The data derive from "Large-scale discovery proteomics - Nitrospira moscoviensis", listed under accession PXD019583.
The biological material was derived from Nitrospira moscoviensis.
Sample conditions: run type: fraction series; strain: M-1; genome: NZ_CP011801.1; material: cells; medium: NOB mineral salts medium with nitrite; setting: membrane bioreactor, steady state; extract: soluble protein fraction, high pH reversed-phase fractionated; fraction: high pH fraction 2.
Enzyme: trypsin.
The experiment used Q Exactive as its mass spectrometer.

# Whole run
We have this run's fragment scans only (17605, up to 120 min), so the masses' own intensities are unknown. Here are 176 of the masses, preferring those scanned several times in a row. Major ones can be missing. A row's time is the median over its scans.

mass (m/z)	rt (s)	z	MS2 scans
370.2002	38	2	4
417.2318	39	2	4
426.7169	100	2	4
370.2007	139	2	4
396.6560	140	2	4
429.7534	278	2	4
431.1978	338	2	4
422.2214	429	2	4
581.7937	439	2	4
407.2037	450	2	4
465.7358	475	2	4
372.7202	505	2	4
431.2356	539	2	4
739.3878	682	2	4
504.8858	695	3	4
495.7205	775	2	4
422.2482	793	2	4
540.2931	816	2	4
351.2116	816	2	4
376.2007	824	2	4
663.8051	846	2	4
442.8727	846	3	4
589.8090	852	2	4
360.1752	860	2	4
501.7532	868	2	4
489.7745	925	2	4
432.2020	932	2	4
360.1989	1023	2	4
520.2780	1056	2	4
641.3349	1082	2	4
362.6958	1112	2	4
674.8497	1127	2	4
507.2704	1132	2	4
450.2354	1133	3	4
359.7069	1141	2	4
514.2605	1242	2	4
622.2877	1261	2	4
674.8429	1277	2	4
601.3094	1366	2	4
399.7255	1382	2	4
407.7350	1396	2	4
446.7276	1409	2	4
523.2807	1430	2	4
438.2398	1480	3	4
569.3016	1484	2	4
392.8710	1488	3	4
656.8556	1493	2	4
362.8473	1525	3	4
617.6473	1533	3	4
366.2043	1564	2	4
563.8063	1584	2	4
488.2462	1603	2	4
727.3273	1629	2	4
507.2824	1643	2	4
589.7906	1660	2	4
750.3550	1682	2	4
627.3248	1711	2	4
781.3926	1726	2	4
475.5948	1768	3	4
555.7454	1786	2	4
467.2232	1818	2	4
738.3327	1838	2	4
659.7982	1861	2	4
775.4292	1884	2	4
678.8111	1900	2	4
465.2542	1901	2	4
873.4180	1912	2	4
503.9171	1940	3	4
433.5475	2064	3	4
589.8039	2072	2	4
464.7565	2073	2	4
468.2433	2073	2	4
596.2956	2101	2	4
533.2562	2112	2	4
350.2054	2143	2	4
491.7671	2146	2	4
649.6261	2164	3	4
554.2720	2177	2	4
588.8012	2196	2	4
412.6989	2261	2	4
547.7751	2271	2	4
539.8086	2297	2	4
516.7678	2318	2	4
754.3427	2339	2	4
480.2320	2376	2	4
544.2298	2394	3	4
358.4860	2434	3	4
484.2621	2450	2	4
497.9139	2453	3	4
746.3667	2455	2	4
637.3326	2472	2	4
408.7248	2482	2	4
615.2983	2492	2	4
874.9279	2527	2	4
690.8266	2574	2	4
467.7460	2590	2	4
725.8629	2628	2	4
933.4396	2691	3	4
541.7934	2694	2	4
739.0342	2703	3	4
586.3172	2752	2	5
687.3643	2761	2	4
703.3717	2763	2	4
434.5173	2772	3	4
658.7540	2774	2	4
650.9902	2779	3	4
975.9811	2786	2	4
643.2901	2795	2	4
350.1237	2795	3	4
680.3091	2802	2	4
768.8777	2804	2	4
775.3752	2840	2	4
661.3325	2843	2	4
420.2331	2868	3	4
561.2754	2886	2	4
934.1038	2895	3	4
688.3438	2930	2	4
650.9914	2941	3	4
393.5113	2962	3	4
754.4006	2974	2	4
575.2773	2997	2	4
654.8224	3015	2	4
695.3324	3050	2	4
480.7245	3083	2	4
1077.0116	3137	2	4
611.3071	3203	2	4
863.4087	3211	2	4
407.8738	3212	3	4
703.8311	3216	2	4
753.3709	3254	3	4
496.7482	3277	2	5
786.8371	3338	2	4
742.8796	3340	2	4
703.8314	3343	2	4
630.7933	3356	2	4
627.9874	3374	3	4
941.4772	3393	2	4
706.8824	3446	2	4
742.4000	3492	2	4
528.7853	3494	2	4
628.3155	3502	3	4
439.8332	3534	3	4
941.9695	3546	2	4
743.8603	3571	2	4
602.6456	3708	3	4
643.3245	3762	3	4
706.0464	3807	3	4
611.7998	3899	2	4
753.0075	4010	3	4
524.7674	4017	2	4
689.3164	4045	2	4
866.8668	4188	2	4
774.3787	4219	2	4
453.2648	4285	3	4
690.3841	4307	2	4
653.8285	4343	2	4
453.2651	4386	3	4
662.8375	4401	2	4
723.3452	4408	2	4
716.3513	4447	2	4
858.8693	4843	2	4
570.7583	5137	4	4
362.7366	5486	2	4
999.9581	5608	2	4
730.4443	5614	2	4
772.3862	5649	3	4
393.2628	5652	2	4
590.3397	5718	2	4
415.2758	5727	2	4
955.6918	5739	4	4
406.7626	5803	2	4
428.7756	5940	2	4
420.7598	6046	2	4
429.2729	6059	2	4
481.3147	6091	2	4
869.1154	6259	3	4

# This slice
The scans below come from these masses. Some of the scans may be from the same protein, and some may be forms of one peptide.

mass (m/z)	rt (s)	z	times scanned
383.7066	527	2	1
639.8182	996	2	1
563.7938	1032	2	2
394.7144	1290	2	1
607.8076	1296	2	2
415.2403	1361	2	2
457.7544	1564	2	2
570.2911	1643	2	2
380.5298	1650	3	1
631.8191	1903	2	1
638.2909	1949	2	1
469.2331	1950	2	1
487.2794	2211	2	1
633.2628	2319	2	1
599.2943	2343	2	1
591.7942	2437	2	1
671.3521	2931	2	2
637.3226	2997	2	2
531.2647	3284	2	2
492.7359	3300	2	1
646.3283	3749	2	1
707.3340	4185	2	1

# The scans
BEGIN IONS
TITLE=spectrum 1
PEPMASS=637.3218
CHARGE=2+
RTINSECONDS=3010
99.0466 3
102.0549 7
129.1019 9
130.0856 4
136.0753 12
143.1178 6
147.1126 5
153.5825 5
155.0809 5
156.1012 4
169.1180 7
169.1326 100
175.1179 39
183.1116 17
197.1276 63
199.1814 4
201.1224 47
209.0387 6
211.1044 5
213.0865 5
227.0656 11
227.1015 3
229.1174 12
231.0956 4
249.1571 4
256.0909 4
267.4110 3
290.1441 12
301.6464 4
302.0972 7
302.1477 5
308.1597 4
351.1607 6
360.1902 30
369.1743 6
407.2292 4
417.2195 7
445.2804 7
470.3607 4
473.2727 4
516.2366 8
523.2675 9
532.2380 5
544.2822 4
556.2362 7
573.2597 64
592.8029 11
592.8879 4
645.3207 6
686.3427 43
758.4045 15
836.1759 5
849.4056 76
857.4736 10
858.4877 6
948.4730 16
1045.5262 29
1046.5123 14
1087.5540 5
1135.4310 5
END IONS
Interpretation: EVPVYLGPEDR (confident, 99%)
Labelled peaks: 169.1326 = internal VP-CO | 849.4056 = y7 | 573.2597 = y5 | 197.1276 = internal VP | 201.1224 = a2 | 686.3427 = y6 | 175.1179 = y1 | 360.1902 = internal PVY | 1045.5262 = y9 | 948.4730 = y8 | 758.4045 = b7 | 136.0753 = imm Y | 229.1174 = b2 | 290.1441 = y2 | 523.2675 = y9^2+ | 516.2366 = y4 | 556.2362 = y5-NH3 | 102.0549 = a1 | 211.1044 = b2-H2O | 155.0809 = internal GP | 308.1597 = b3-H2O | 473.2727 = internal PVYL | 407.2292 = b4-H2O | 227.1015 = internal PE

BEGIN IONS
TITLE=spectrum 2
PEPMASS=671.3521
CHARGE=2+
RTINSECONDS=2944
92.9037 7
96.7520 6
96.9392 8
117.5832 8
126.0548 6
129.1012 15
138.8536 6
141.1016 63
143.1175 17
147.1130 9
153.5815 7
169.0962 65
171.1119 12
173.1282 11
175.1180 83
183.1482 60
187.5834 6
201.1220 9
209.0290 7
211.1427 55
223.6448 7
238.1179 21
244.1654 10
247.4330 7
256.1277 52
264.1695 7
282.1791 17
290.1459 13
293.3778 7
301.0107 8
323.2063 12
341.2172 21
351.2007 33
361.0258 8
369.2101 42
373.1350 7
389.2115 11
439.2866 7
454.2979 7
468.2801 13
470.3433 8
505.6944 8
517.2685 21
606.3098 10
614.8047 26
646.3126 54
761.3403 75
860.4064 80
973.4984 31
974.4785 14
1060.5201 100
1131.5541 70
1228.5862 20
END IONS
Interpretation: LPASLVDEQVDR (confident, 99%)
Labelled peaks: 1060.5201 = y9 | 175.1180 = y1 | 860.4064 = y7 | 761.3403 = y6 | 1131.5541 = y10 | 169.0962 = internal PA | 141.1016 = internal PA-CO | 183.1482 = a2 | 211.1427 = b2 | 646.3126 = y5 | 256.1277 = internal PAS | 369.2101 = b4 | 351.2007 = b4-H2O | 973.4984 = y8 | 614.8047 = y11^2+ | 238.1179 = internal PAS-H2O | 517.2685 = y4 | 341.2172 = a4 | 282.1791 = b3 | 468.2801 = internal PASLV | 290.1459 = y2 | 389.2115 = y3 | 173.1282 = internal SL-CO | 201.1220 = internal SL | 373.1350 = internal DEQ | 264.1695 = b3-H2O

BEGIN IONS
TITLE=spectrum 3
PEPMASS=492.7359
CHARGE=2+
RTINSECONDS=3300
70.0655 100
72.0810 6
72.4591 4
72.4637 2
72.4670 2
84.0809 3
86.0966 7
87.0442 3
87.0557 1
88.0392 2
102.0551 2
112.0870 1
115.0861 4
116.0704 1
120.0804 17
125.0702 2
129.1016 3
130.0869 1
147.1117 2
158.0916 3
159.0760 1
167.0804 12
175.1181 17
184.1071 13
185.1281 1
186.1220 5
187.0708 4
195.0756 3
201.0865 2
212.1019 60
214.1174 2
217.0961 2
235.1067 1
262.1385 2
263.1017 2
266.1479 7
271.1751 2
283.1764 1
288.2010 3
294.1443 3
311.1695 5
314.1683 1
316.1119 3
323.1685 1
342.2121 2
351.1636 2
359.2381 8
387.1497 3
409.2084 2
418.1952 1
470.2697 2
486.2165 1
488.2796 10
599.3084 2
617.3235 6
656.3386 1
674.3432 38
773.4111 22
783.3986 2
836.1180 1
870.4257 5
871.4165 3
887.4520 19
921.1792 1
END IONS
Interpretation: FDAELFDK (unlikely, 35%)
Labelled peaks: 120.0804 = imm F | 86.0966 = imm L/I | 129.1016 = y1-H2O | 84.0809 = imm K-NH3 | 88.0392 = imm D | 147.1117 = y1 | 263.1017 = b2 | 262.1385 = y2 | 409.2084 = y3 | 102.0551 = imm E | 235.1067 = a2 | 130.0869 = y1-NH3

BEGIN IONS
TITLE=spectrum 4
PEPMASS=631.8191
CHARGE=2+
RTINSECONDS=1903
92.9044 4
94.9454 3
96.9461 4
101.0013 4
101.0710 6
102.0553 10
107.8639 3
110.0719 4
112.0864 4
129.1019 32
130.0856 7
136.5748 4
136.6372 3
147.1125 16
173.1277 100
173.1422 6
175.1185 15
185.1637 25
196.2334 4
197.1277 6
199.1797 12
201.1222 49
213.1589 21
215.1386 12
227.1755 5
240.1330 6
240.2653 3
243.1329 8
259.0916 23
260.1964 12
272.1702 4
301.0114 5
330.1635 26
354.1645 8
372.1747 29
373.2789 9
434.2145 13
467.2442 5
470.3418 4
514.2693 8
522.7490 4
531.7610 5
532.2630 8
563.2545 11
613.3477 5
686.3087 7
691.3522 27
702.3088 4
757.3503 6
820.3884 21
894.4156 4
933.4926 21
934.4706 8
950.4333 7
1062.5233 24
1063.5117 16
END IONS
Interpretation: SIEIEKEMQR (confident, 99%)
Labelled peaks: 173.1277 = a2 | 201.1222 = b2 | 372.1747 = internal EIE | 691.3522 = y5 | 330.1635 = b3 | 1062.5233 = y8 | 820.3884 = y6 | 933.4926 = y7 | 175.1185 = y1 | 434.2145 = y3 | 215.1386 = internal IE-CO | 563.2545 = y4 | 102.0553 = imm E | 243.1329 = internal IE | 354.1645 = internal EIE-H2O | 101.0710 = imm Q | 531.7610 = y8^2+ | 467.2442 = y7^2+ | 522.7490 = y8-H2O^2+ | 112.0864 = imm R-NH3

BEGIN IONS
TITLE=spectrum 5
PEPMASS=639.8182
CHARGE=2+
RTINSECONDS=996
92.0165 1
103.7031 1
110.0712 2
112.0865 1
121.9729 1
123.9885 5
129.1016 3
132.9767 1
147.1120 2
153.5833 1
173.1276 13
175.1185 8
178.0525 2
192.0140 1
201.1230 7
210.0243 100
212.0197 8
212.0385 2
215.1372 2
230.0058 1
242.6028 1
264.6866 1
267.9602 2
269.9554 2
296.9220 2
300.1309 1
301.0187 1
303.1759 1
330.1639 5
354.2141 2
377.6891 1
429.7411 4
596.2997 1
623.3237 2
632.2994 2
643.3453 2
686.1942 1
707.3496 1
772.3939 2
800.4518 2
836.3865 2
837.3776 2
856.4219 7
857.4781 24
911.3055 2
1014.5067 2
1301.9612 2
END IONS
Compared with scan 4, this peptide measures about 16.00 Da heavier. Recurring here: that scan's b2, b3 and y1. Moved by the same mass: scan 4's y5 to 707.3496, y6 to 836.3865.
Interpretation: SIEIEKEM[Oxidation]QR (confident, 99%)
Labelled peaks: 173.1276 = a2 | 175.1185 = y1 | 201.1230 = b2 | 330.1639 = b3 | 772.3939 = y6-CH4SO | 643.3453 = y5-CH4SO | 836.3865 = y6 | 303.1759 = y2 | 707.3496 = y5 | 596.2997 = y9^2+ | 112.0865 = imm R-NH3

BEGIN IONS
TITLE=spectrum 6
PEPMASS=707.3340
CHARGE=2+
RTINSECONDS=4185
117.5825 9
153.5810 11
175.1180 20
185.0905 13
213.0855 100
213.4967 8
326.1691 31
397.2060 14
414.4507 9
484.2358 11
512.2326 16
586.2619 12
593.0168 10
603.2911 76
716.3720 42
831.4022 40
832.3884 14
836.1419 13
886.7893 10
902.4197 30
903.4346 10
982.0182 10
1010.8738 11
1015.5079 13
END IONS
Interpretation: DAPDLADIPAMER (confident, 99%)
Labelled peaks: 213.0855 = internal PD | 603.2911 = y5 | 716.3720 = y6 | 831.4022 = y7 | 326.1691 = internal PDL | 175.1180 = y1 | 512.2326 = b5 | 397.2060 = internal APDL | 1015.5079 = y9 | 185.0905 = internal PD-CO | 586.2619 = y5-NH3 | 484.2358 = a5

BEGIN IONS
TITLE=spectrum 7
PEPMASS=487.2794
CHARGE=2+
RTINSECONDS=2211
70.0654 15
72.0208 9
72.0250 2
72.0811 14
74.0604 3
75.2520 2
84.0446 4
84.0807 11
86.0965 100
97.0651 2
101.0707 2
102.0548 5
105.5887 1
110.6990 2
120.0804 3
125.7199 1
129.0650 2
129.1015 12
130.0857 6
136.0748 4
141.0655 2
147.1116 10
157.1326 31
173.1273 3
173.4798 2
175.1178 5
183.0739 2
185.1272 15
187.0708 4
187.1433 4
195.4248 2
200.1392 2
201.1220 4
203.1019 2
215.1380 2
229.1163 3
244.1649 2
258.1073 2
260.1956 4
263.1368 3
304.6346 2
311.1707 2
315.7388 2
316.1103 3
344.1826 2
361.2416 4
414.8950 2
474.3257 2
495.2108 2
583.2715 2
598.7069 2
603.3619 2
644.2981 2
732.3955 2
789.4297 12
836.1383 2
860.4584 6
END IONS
Interpretation: LAGEELTIK (confident, 99%)
Labelled peaks: 86.0965 = imm L/I | 157.1326 = a2 | 185.1272 = b2 | 789.4297 = y7 | 129.1015 = y1-H2O | 84.0807 = imm K-NH3 | 147.1116 = y1 | 860.4584 = y8 | 130.0857 = y1-NH3 | 102.0548 = imm E | 260.1956 = y2 | 187.1433 = internal LT-CO | 187.0708 = internal GE | 361.2416 = y3 | 84.0446 = imm E-H2O | 316.1103 = internal GEE | 74.0604 = imm T | 129.0650 = internal AG | 101.0707 = internal AG-CO | 474.3257 = y4 | 603.3619 = y5 | 258.1073 = internal AGE | 215.1380 = internal LT

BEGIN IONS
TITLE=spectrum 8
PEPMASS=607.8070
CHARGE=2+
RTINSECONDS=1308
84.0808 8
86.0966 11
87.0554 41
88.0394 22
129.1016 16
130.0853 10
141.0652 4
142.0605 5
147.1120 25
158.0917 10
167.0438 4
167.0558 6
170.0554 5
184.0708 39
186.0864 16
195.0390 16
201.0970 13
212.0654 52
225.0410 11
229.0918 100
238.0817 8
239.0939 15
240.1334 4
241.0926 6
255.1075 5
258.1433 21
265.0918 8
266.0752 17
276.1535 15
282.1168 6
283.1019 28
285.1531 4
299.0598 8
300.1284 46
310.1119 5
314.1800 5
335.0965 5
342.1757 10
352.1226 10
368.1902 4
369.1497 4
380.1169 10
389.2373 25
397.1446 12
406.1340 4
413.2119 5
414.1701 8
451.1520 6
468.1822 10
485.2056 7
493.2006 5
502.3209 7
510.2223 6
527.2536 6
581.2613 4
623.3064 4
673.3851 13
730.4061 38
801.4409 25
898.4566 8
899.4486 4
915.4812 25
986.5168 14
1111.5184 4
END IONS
Interpretation: NNANAGGNILEK (confident, 99%)
Labelled peaks: 229.0918 = b2 | 212.0654 = b2-NH3 | 300.1284 = b3 | 87.0554 = a1 | 730.4061 = y7 | 283.1019 = b3-NH3 | 915.4812 = y9 | 801.4409 = y8 | 147.1120 = y1 | 389.2373 = y3 | 258.1433 = y2-H2O | 186.0864 = internal NA | 129.1016 = y1-H2O | 276.1535 = y2 | 986.5168 = y10 | 673.3851 = y6 | 201.0970 = a2 | 397.1446 = b4-NH3 | 86.0966 = imm L/I | 468.1822 = b5-NH3 | 158.0917 = internal NA-CO | 130.0853 = y1-NH3 | 342.1757 = internal GGNI | 898.4566 = y9-NH3 | 414.1701 = b4 | 84.0808 = imm K-NH3 | 502.3209 = y4 | 485.2056 = b5 | 282.1168 = b3-H2O | 285.1531 = internal GNI

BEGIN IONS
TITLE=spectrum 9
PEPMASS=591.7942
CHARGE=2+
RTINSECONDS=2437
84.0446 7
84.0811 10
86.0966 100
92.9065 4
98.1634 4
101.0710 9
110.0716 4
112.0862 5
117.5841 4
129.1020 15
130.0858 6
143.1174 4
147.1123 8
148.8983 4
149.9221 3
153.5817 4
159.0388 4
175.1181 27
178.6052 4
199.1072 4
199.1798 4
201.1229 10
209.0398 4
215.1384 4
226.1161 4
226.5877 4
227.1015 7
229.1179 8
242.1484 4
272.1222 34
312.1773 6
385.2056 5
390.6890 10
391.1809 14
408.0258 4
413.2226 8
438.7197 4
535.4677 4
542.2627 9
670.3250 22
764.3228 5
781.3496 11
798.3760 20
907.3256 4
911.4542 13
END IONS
Interpretation: [Carbamyl]-DLLQQETHR (probable, 85%)
Labelled peaks: 86.0966 = imm L/I | 272.1222 = b2 | 175.1181 = y1 | 670.3250 = y5 | 798.3760 = y6 | 391.1809 = y6-NH3^2+ | 911.4542 = y7 | 781.3496 = y6-NH3 | 390.6890 = y6-H2O^2+ | 101.0710 = imm Q | 542.2627 = y4 | 413.2226 = y3 | 84.0446 = imm E-H2O | 312.1773 = y2 | 385.2056 = b3 | 112.0862 = imm R-NH3 | 242.1484 = internal LQ | 159.0388 = b1 | 110.0716 = imm H

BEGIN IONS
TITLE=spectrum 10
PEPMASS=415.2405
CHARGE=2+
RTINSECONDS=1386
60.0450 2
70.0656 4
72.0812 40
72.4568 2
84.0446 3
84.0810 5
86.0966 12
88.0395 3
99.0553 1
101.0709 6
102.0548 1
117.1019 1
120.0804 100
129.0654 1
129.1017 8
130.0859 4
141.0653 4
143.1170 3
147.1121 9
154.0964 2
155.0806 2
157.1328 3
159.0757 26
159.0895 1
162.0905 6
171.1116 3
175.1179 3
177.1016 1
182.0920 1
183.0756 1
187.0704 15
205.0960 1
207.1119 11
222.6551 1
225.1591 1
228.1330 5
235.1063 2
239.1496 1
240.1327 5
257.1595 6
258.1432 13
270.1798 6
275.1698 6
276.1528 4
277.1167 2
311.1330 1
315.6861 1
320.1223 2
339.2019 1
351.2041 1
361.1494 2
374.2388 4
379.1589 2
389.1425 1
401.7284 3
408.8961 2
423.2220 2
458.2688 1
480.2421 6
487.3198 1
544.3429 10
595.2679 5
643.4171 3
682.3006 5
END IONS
Interpretation: DAVGLVQK (confident, 99%)
Labelled peaks: 72.0812 = imm V | 159.0757 = a2 | 187.0704 = b2 | 258.1432 = a3 | 86.0966 = imm L/I | 544.3429 = y5 | 147.1121 = y1 | 129.1017 = y1-H2O | 275.1698 = y2 | 270.1798 = internal VGL | 257.1595 = y2-H2O | 101.0709 = imm Q | 84.0810 = imm K-NH3 | 228.1330 = internal AVG | 374.2388 = y3 | 130.0859 = y1-NH3 | 88.0395 = a1 | 643.4171 = y6 | 84.0446 = imm Q-NH3 | 487.3198 = y4

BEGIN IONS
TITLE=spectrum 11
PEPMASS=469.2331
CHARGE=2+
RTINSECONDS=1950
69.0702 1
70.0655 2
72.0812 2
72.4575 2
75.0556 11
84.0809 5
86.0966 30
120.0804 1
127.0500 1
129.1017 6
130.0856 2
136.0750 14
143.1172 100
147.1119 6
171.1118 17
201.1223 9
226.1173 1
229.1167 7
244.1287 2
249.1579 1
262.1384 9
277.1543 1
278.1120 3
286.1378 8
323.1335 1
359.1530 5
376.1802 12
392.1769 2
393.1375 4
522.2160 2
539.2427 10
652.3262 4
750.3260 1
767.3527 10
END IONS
Interpretation: GIDLYNDK (confident, 99%)
Labelled peaks: 143.1172 = a2 | 86.0966 = imm L/I | 171.1118 = b2 | 136.0750 = imm Y | 376.1802 = y3 | 539.2427 = y4 | 767.3527 = y6 | 262.1384 = y2 | 201.1223 = internal ID-CO | 286.1378 = b3 | 229.1167 = internal ID | 129.1017 = y1-H2O | 147.1119 = y1 | 84.0809 = imm K-NH3 | 359.1530 = y3-NH3 | 652.3262 = y5 | 393.1375 = internal YND | 278.1120 = internal YN | 130.0856 = y1-NH3 | 522.2160 = y4-NH3 | 392.1769 = internal DLY | 244.1287 = y2-H2O | 277.1543 = internal LY | 249.1579 = internal LY-CO | 750.3260 = y6-NH3

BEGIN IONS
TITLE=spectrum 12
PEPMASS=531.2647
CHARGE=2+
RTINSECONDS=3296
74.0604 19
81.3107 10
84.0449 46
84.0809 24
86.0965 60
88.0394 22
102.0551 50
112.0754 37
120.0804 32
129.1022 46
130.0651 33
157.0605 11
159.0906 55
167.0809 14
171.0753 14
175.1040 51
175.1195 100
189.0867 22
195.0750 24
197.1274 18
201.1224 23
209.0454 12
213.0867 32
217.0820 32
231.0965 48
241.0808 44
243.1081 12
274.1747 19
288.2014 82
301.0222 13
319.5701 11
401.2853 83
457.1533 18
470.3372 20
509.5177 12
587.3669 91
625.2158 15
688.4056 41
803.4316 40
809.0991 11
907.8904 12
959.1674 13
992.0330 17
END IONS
Interpretation: EEDTWILR (confident, 99%)
Labelled peaks: 175.1195 = y1 | 587.3669 = y4 | 401.2853 = y3 | 288.2014 = y2 | 86.0965 = imm L/I | 159.0906 = imm W | 102.0551 = a1 | 231.0965 = a2 | 84.0449 = imm E-H2O | 241.0808 = b2-H2O | 688.4056 = y5 | 803.4316 = y6 | 217.0820 = internal DT | 88.0394 = imm D | 189.0867 = internal DT-CO | 74.0604 = imm T | 457.1533 = b4-H2O

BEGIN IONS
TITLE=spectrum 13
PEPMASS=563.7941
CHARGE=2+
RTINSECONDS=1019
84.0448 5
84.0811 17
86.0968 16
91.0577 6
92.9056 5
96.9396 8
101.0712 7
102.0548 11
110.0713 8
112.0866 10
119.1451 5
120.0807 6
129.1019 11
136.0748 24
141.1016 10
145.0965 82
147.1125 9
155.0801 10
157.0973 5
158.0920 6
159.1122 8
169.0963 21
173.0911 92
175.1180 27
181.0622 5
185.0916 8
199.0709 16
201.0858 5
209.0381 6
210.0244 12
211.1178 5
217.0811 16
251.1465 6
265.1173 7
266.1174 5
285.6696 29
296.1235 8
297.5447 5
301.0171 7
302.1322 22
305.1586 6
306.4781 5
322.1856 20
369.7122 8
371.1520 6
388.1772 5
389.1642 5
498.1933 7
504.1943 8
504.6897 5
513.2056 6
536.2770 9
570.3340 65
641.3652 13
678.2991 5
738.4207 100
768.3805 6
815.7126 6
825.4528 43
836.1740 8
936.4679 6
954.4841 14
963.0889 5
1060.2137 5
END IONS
Interpretation: TAESPAPGAAVR (confident, 99%)
Labelled peaks: 738.4207 = y8 | 173.0911 = b2 | 145.0965 = a2 | 570.3340 = y6 | 825.4528 = y9 | 285.6696 = y6^2+ | 175.1180 = y1 | 302.1322 = b3 | 169.0963 = internal PA | 199.0709 = internal ES-H2O | 217.0811 = internal ES | 641.3652 = y7 | 102.0548 = imm E | 141.1016 = internal PA-CO | 112.0866 = imm R-NH3 | 155.0801 = b2-H2O | 185.0916 = internal SP | 369.7122 = y8^2+ | 158.0920 = y1-NH3 | 371.1520 = b4-H2O | 157.0973 = internal SP-CO | 84.0448 = imm E-H2O | 201.0858 = internal AE | 389.1642 = b4

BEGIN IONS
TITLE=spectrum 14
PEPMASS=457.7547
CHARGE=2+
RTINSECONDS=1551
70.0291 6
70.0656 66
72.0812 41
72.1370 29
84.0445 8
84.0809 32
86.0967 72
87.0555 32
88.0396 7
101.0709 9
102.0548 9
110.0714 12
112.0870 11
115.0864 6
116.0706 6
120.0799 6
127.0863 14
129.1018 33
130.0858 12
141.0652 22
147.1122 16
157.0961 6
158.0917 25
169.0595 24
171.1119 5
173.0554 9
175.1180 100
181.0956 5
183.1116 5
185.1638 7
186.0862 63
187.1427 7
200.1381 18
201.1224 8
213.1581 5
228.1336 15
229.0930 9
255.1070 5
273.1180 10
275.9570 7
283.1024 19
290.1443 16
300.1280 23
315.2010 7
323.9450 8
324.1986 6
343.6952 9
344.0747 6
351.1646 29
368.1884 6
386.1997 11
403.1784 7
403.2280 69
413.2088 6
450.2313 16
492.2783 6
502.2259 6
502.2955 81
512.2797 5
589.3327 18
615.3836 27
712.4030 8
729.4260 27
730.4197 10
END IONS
Interpretation: ANNLVLDR (confident, 99%)
Labelled peaks: 175.1180 = y1 | 502.2955 = y4 | 86.0967 = imm L/I | 403.2280 = y3 | 186.0862 = b2 | 72.0812 = imm V | 87.0555 = imm N | 615.3836 = y5 | 729.4260 = y6 | 158.0917 = a2 | 169.0595 = b2-NH3 | 300.1280 = b3 | 283.1024 = b3-NH3 | 200.1381 = internal NL-CO | 290.1443 = y2 | 228.1336 = internal NL | 112.0870 = imm R-NH3 | 386.1997 = y3-NH3 | 273.1180 = y2-NH3 | 229.0930 = internal NN | 185.1638 = internal LV-CO | 88.0396 = imm D | 413.2088 = b4 | 512.2797 = b5 | 213.1581 = internal LV

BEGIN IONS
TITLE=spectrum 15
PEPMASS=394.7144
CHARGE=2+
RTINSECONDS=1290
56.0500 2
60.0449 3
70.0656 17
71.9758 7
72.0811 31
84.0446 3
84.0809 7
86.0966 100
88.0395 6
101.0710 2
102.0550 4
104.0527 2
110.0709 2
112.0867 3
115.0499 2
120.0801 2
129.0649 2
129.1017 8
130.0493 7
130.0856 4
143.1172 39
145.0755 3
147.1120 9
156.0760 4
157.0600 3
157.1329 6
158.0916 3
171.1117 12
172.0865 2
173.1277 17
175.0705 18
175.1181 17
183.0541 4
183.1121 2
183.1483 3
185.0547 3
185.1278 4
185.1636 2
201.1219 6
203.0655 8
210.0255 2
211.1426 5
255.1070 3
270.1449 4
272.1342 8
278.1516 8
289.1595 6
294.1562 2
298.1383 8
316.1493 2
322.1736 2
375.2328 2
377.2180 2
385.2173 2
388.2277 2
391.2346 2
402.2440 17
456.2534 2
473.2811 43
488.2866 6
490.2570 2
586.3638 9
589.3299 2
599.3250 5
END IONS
Interpretation: DSLALNR (confident, 99%)
Labelled peaks: 86.0966 = imm L/I | 473.2811 = y4 | 175.0705 = a2 | 175.1181 = y1 | 402.2440 = y3 | 173.1277 = internal SL-CO | 586.3638 = y5 | 272.1342 = y2-NH3 | 203.0655 = b2 | 298.1383 = b3-H2O | 88.0395 = a1 | 157.1329 = internal LA-CO | 289.1595 = y2 | 201.1219 = internal SL | 185.1278 = internal LA | 158.0916 = y1-NH3 | 185.0547 = b2-H2O | 112.0867 = imm R-NH3 | 60.0449 = imm S | 316.1493 = b3 | 385.2173 = y3-NH3 | 183.1121 = internal SL-H2O | 456.2534 = y4-NH3

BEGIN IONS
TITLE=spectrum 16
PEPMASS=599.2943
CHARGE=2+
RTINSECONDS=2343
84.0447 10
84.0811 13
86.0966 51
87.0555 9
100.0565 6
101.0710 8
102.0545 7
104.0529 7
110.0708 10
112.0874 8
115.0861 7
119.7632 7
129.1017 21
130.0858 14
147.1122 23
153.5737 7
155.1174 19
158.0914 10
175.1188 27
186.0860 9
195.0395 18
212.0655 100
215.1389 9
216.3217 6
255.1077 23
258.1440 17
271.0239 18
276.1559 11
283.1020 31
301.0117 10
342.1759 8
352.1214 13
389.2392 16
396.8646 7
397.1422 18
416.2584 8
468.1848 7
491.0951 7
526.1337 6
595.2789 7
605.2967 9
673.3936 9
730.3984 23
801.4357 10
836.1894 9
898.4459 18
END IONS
Interpretation: N[Ammonia-loss]NANAGGNILEK (unlikely, 35%); NN[Ammonia-loss]ANAGGNILEK (unlikely, 35%)
The site of the modification is ambiguous.
Labelled peaks, taking the likeliest candidate: 212.0655 = b2 | 86.0966 = imm L/I | 283.1020 = b3 | 730.3984 = y7 | 255.1077 = a3 | 147.1122 = y1 | 129.1017 = y1-H2O | 195.0395 = b2-NH3 | 898.4459 = y9-NH3 | 397.1422 = b4 | 258.1440 = y2-H2O | 389.2392 = y3 | 130.0858 = y1-NH3 | 84.0811 = imm K-NH3 | 276.1559 = y2 | 801.4357 = y8 | 158.0914 = internal NA-CO | 84.0447 = imm E-H2O | 87.0555 = imm N | 673.3936 = y6 | 186.0860 = internal NA | 342.1759 = internal GGNI | 468.1848 = b5 | 102.0545 = imm E

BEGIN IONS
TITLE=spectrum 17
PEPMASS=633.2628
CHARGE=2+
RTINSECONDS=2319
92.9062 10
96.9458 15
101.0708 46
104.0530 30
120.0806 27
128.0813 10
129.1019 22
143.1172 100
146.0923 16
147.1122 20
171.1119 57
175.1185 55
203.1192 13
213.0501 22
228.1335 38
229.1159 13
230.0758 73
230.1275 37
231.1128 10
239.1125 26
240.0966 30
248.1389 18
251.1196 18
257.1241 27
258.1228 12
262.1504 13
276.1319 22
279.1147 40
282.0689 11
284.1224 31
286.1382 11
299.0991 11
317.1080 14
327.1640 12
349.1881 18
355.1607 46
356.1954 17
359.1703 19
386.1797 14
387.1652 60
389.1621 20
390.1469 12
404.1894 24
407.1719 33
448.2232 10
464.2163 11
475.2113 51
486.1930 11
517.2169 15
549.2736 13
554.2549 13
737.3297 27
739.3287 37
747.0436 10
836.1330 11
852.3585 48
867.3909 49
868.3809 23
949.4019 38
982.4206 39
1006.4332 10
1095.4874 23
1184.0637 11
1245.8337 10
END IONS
Interpretation: unidentified

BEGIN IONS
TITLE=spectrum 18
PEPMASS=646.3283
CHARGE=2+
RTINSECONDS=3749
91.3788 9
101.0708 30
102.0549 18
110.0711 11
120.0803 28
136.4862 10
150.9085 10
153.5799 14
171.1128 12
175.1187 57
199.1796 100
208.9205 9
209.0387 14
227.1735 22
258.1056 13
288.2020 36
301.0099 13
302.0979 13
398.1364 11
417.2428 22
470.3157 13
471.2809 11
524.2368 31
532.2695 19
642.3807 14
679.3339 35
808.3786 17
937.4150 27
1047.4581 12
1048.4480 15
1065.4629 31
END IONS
Interpretation: LIQEEFDELR (confident, 99%)
Labelled peaks: 199.1796 = a2 | 175.1187 = y1 | 288.2020 = y2 | 679.3339 = y5 | 524.2368 = y8-H2O^2+ | 1065.4629 = y8 | 101.0708 = imm Q | 120.0803 = imm F | 937.4150 = y7 | 227.1735 = b2 | 417.2428 = y3 | 532.2695 = y4 | 102.0549 = imm E | 808.3786 = y6 | 1048.4480 = y8-NH3 | 258.1056 = internal QE | 1047.4581 = y8-H2O

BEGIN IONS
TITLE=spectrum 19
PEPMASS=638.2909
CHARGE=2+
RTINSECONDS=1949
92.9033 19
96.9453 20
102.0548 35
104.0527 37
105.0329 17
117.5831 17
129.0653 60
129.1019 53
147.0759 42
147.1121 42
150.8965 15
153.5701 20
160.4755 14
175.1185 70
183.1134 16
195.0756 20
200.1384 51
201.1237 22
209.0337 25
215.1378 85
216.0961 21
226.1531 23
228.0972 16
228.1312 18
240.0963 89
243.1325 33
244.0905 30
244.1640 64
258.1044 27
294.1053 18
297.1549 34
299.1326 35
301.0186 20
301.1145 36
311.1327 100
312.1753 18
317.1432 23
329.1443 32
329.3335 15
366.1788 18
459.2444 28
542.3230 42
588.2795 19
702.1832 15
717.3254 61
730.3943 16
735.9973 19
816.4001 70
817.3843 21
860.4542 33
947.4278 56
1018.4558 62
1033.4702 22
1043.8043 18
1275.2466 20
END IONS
Interpretation: EQAMVEEFHR (confident, 99%)
Labelled peaks: 311.1327 = b3-H2O | 240.0963 = b2-H2O | 175.1185 = y1 | 816.4001 = y6 | 1018.4558 = y8 | 717.3254 = y5 | 947.4278 = y7 | 104.0527 = imm M | 102.0548 = a1 | 329.1443 = b3 | 459.2444 = y3 | 258.1044 = b2 | 588.2795 = y4 | 312.1753 = y2

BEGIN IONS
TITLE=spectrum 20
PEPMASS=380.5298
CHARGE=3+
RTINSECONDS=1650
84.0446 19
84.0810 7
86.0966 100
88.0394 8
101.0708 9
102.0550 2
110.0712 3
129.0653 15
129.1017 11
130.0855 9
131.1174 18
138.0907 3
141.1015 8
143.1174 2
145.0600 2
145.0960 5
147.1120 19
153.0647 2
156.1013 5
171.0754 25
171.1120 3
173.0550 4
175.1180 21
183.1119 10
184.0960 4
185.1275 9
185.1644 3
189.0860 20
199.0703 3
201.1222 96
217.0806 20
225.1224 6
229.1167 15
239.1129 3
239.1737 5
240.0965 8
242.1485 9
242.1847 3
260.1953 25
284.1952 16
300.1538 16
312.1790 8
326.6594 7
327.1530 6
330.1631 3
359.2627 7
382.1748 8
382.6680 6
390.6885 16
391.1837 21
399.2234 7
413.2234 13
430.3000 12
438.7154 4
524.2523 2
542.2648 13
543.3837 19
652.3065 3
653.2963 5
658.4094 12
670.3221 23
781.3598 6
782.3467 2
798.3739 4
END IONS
Compared with scan 9, this peptide measures about 43.01 Da lighter. Recurring here: that scan's y1, y2, y3, y4, y5 and y6. Moved by the same mass: that scan's b2 to 229.1167.
Interpretation: DLLQQETHR (confident, 99%)
Labelled peaks: 86.0966 = imm L/I | 201.1222 = a2 | 670.3221 = y5 | 175.1180 = y1 | 391.1837 = y6-NH3^2+ | 84.0446 = imm E-H2O | 390.6885 = y6-H2O^2+ | 229.1167 = b2 | 542.2648 = y4 | 413.2234 = y3 | 242.1485 = internal LQ | 101.0708 = imm Q | 312.1790 = y2 | 88.0394 = a1 | 326.6594 = y5-H2O^2+ | 327.1530 = y5-NH3^2+ | 781.3598 = y6-NH3 | 653.2963 = y5-NH3 | 798.3739 = y6 | 110.0712 = imm H | 239.1129 = internal TH | 652.3065 = y5-H2O | 102.0550 = imm E | 524.2523 = y4-H2O
Probable second peptide in the scan: TDLAVIK (2+), giving 147.1120 = y1 | 217.0806 = b2 | 260.1953 = y2 | 330.1631 = b3 | 359.2627 = y3 | 430.3000 = y4 | 543.3837 = y5 | 658.4094 = y6

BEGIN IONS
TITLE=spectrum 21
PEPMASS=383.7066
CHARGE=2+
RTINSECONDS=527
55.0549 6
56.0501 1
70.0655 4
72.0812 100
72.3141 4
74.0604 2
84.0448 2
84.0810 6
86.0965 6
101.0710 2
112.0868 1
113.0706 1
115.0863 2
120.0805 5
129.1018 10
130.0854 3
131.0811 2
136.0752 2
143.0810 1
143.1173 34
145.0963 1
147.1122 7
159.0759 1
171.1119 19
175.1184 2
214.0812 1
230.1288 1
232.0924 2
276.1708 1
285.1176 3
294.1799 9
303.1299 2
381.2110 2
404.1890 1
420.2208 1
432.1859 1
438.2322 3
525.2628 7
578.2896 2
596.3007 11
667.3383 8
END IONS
Interpretation: VAASGSFK (confident, 99%)
Labelled peaks: 72.0812 = imm V | 143.1173 = a2 | 171.1119 = b2 | 596.3007 = y6 | 129.1018 = y1-H2O | 294.1799 = y2 | 667.3383 = y7 | 147.1122 = y1 | 525.2628 = y5 | 84.0810 = imm K-NH3 | 120.0805 = imm F | 438.2322 = y4 | 130.0854 = y1-NH3 | 381.2110 = y3 | 303.1299 = internal ASGS | 232.0924 = internal SGS | 115.0863 = internal AA-CO | 131.0811 = internal AS-CO | 578.2896 = y6-H2O | 159.0759 = internal AS | 420.2208 = y4-H2O | 143.0810 = internal AA | 276.1708 = y2-H2O | 214.0812 = internal SGS-H2O

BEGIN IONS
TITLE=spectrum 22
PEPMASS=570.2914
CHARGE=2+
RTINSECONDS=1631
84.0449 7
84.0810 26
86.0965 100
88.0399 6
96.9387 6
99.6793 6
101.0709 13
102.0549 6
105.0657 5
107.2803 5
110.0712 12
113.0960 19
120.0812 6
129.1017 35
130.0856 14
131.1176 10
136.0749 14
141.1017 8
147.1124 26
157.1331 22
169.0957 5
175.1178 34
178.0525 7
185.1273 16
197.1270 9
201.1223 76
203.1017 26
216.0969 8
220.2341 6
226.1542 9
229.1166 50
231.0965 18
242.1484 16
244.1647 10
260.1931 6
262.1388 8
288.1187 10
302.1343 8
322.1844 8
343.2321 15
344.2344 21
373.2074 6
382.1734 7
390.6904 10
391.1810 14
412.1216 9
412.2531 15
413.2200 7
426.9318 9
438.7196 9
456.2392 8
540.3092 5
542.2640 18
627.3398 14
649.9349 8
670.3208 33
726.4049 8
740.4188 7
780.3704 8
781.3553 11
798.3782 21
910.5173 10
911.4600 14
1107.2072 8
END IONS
Same neutral mass as scan 20, at another charge and at about the same time. Recurring here: that scan's b2, y1, y3, y4, y5 and y6.
Interpretation: DLLQQETHR (confident, 99%)
Labelled peaks: 86.0965 = imm L/I | 201.1223 = a2 | 229.1166 = b2 | 175.1178 = y1 | 670.3208 = y5 | 203.1017 = internal ET-CO | 798.3782 = y6 | 542.2640 = y4 | 231.0965 = internal ET | 242.1484 = internal LQ | 391.1810 = y6-NH3^2+ | 911.4600 = y7 | 101.0709 = imm Q | 110.0712 = imm H | 781.3553 = y6-NH3 | 390.6904 = y6-H2O^2+ | 456.2392 = y7^2+ | 780.3704 = y6-H2O | 413.2200 = y3 | 84.0449 = imm E-H2O | 102.0549 = imm E | 88.0399 = a1

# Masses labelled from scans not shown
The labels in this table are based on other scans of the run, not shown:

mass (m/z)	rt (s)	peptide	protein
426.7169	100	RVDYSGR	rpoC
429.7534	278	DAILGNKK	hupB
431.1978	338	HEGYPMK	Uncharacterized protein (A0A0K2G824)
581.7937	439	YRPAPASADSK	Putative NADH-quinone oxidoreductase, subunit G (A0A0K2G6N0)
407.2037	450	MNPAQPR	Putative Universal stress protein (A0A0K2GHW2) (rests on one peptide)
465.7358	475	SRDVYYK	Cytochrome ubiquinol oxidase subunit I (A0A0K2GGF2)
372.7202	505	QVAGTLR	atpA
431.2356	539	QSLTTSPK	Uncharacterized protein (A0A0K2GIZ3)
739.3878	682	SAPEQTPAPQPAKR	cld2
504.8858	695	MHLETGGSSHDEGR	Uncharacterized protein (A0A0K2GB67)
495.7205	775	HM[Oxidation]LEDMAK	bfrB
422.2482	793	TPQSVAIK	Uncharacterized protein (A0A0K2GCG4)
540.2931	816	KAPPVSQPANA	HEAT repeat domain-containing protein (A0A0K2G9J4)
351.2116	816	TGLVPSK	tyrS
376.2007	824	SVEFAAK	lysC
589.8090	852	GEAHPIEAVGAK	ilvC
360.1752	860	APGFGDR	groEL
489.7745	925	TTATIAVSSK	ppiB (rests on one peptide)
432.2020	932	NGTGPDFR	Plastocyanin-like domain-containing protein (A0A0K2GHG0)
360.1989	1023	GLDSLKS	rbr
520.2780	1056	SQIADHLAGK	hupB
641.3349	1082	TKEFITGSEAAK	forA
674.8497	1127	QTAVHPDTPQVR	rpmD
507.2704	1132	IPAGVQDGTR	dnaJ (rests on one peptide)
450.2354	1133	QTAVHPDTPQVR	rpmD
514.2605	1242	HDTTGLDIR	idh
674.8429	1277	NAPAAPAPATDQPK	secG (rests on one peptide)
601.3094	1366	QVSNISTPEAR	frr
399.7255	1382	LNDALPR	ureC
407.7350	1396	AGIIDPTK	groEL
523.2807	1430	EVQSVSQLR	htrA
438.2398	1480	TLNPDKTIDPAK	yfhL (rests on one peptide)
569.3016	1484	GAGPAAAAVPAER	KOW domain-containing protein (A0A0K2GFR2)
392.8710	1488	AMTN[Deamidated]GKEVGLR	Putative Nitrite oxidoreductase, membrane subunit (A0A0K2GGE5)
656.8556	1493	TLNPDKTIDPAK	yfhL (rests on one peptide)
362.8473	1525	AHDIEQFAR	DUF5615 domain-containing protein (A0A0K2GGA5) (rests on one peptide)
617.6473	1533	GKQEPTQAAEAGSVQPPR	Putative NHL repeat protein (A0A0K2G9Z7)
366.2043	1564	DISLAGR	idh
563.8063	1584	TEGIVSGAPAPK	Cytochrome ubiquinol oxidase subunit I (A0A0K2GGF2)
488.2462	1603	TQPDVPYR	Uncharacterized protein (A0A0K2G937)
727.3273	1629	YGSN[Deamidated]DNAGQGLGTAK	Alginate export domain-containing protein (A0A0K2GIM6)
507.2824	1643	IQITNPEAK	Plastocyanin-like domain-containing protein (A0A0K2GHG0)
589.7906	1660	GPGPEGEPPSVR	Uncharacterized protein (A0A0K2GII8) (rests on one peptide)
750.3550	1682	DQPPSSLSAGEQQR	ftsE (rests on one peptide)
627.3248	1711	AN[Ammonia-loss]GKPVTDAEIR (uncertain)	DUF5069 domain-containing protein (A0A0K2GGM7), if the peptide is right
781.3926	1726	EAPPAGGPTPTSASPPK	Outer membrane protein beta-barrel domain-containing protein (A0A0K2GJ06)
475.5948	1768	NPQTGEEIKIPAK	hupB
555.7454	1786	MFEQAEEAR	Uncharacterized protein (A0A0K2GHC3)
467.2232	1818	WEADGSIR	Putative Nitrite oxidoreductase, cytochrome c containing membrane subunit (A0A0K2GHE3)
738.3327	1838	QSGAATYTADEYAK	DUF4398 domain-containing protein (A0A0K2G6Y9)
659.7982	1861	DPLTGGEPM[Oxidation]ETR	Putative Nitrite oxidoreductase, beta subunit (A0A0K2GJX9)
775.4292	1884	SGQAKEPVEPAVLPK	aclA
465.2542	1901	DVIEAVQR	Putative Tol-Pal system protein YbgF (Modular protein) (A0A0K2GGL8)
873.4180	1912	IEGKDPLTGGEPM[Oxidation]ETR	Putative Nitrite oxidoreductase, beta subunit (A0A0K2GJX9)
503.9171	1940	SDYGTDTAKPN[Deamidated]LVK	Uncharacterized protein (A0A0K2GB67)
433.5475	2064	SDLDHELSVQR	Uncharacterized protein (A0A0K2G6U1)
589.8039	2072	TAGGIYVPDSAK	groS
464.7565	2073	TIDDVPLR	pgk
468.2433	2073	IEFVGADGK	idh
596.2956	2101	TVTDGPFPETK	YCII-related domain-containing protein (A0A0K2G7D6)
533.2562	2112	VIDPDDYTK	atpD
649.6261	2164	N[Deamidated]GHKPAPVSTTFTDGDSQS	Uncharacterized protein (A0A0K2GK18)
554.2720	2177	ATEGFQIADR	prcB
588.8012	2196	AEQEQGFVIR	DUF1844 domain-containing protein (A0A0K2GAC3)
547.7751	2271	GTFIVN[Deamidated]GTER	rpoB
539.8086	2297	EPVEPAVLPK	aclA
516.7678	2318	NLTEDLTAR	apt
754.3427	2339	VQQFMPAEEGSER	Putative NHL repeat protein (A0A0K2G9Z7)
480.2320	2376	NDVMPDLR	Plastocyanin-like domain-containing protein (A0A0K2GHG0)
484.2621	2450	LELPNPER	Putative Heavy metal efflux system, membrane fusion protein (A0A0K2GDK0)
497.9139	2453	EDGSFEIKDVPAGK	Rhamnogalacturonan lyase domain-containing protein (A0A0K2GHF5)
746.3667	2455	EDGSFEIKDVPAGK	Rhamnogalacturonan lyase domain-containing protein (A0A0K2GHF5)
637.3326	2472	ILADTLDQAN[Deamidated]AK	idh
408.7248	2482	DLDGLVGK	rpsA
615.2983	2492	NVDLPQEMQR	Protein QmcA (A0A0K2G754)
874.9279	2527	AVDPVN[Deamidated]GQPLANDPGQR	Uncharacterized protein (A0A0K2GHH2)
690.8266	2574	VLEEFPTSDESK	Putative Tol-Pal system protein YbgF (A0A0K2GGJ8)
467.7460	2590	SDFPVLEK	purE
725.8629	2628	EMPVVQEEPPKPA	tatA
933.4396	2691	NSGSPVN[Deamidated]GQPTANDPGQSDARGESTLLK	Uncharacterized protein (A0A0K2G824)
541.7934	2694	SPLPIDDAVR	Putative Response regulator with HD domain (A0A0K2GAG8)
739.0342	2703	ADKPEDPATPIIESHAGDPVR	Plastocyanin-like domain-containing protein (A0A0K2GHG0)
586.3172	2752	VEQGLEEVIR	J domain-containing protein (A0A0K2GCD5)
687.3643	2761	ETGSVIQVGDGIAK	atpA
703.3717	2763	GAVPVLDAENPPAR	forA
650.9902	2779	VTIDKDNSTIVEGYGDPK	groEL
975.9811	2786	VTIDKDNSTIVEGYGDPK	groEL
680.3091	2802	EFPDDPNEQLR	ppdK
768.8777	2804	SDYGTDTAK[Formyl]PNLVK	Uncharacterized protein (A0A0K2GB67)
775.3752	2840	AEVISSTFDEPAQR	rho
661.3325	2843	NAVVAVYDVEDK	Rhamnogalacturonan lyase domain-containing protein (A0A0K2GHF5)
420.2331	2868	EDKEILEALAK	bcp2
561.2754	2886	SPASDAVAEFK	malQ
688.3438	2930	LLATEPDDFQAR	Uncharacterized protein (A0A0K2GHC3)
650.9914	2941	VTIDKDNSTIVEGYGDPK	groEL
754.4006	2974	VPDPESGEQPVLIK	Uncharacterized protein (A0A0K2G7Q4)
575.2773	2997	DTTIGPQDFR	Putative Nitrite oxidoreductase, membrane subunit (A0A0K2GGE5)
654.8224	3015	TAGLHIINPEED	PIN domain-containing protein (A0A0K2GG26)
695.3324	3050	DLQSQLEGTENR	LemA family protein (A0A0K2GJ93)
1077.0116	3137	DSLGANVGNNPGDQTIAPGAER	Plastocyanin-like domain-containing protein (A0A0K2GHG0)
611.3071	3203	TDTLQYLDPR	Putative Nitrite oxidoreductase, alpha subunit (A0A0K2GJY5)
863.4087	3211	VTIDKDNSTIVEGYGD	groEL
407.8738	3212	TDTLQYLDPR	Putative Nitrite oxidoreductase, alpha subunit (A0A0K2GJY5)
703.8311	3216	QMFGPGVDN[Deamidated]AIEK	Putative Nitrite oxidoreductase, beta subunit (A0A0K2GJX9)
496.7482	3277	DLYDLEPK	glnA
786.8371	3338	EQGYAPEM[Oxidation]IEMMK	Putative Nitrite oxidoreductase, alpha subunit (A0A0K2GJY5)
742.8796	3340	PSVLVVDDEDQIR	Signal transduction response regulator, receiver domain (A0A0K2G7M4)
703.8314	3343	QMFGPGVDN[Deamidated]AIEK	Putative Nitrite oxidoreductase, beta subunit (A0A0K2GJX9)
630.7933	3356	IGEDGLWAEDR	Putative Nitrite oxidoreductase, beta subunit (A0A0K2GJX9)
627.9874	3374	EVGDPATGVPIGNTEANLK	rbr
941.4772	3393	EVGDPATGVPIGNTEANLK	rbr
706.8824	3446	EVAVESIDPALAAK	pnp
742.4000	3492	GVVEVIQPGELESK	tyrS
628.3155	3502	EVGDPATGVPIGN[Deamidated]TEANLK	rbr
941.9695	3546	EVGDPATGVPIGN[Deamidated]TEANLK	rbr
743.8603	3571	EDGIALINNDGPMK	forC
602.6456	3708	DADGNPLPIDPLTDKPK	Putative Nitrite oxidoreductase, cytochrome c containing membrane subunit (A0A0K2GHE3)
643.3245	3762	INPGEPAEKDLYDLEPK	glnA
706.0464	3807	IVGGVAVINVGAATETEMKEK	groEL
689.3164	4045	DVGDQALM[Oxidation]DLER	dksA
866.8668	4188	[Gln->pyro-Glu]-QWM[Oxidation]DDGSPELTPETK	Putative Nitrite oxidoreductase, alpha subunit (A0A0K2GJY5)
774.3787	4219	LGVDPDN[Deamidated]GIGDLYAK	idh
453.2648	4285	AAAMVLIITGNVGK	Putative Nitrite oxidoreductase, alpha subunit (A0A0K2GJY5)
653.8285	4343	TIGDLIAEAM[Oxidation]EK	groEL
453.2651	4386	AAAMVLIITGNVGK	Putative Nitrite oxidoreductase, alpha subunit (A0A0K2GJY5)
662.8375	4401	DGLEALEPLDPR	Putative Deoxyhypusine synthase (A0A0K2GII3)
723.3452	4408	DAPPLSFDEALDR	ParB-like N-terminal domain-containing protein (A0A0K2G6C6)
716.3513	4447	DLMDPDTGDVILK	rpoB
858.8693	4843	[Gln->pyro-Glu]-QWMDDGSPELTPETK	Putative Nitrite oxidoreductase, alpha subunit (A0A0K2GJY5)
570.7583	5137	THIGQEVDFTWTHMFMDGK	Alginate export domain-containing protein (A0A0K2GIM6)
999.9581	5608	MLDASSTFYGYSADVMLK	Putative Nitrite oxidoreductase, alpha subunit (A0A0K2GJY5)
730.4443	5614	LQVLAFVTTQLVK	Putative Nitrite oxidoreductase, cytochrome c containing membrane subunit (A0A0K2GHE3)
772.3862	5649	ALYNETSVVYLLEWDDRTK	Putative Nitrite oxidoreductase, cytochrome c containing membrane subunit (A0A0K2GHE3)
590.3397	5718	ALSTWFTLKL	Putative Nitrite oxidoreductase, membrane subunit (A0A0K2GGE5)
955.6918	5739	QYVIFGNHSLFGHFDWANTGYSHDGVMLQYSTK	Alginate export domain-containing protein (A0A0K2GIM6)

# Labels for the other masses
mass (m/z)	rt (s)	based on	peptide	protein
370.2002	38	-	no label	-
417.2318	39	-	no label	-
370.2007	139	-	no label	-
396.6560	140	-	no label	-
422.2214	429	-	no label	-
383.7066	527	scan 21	VAASGSFK	Putative RND efflux system, membrane fusion protein (A0A0K2G6B4)
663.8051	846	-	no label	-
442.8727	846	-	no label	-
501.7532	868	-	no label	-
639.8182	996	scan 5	SIEIEKEM[Oxidation]QR	czcA
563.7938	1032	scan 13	TAESPAPGAAVR	Putative RND efflux system, membrane fusion protein (A0A0K2G6B4)
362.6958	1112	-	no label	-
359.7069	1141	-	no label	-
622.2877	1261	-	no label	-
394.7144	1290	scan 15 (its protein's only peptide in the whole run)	DSLALNR	HEAT repeat domain-containing protein (A0A0K2G975) (rests on one peptide)
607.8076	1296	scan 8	NNANAGGNILEK	czcA
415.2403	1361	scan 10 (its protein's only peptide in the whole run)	DAVGLVQK	fabD (rests on one peptide)
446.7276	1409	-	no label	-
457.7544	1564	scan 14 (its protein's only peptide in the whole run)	ANNLVLDR	Uncharacterized protein (A0A0K2GG25) (rests on one peptide)
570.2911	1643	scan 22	DLLQQETHR	Putative octaheme cytochrome c (A0A0K2GA08)
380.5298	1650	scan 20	DLLQQETHR	Putative octaheme cytochrome c (A0A0K2GA08)
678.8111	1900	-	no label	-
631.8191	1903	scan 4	SIEIEKEMQR	czcA
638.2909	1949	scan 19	EQAMVEEFHR	Phosphoribosyl-ATP pyrophosphohydrolase (A0A0K2G8C6)
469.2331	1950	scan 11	GIDLYNDK	Putative octaheme cytochrome c (A0A0K2GA08)
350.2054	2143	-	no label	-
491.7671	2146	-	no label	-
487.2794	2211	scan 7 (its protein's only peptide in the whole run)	LAGEELTIK	hypA (rests on one peptide)
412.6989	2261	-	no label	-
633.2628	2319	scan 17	no label	-
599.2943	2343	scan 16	N[Ammonia-loss]NANAGGNILEK (only a guess)	czcA, if the peptide is right
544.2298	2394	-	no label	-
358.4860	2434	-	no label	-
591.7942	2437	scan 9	[Carbamyl]-DLLQQETHR	Putative octaheme cytochrome c (A0A0K2GA08)
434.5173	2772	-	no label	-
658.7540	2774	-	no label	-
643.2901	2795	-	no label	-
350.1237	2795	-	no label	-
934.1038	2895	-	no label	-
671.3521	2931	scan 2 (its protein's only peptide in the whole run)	LPASLVDEQVDR	Ribonuclease BN (A0A0K2GBS7) (rests on one peptide)
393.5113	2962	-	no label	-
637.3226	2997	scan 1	EVPVYLGPEDR	Putative Hydrolase with N-terminal DNA-binding domain (A0A0K2GJ50)
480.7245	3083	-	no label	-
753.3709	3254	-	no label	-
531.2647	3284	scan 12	EEDTWILR	czcA
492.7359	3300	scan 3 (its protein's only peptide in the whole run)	FDAELFDK (only a guess)	Putative Proline iminopeptidase (A0A0K2GFI6), if the peptide is right (rests on one peptide)
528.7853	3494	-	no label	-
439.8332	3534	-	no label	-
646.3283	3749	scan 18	LIQEEFDELR	Phosphoribosyl-ATP pyrophosphohydrolase (A0A0K2G8C6)
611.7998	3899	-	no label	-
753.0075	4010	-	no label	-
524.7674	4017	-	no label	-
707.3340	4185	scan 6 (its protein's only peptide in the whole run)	DAPDLADIPAMER	cobB (rests on one peptide)
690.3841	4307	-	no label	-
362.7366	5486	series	likely a PEG-type polymer or detergent, one of a series with steps of C2H4O	-
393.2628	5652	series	likely a PEG-type polymer or detergent, one of a series with steps of C2H4O	-
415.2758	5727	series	likely a PEG-type polymer or detergent, one of a series with steps of C2H4O	-
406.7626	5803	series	likely a PEG-type polymer or detergent, one of a series with steps of C2H4O	-
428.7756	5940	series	likely a PEG-type polymer or detergent, one of a series with steps of C2H4O	-
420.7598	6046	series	likely a PEG-type polymer or detergent, one of a series with steps of C2H4O	-
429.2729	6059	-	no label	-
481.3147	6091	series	likely a PEG-type polymer or detergent, one of a series with steps of C2H4O	-
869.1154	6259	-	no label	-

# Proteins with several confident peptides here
- Scans 4, 5, 8 and 12: 3 peptides of Cation efflux system protein CzcA (czcA, A0A0K2GDU9). These scans cover residues 220-231, 511-518 and 584-593 of its 1055 residues. Scan 16 may belong here too.
- Scans 9, 11, 20 and 22: 2 peptides of Putative octaheme cytochrome c (NITMOv2_1281, A0A0K2GA08). These scans cover residues 346-353 and 437-445 of its 474 residues.
- Scans 13 and 21: 2 peptides of Putative RND efflux system, membrane fusion protein (NITMOv2_0021, A0A0K2G6B4). These scans cover residues 263-274 and 342-349 of its 375 residues.
- Scans 18 and 19: 2 peptides of Phosphoribosyl-ATP pyrophosphohydrolase (NITMOv2_0416, A0A0K2G8C6). These scans cover residues 4-13 and 37-46 of its 143 residues.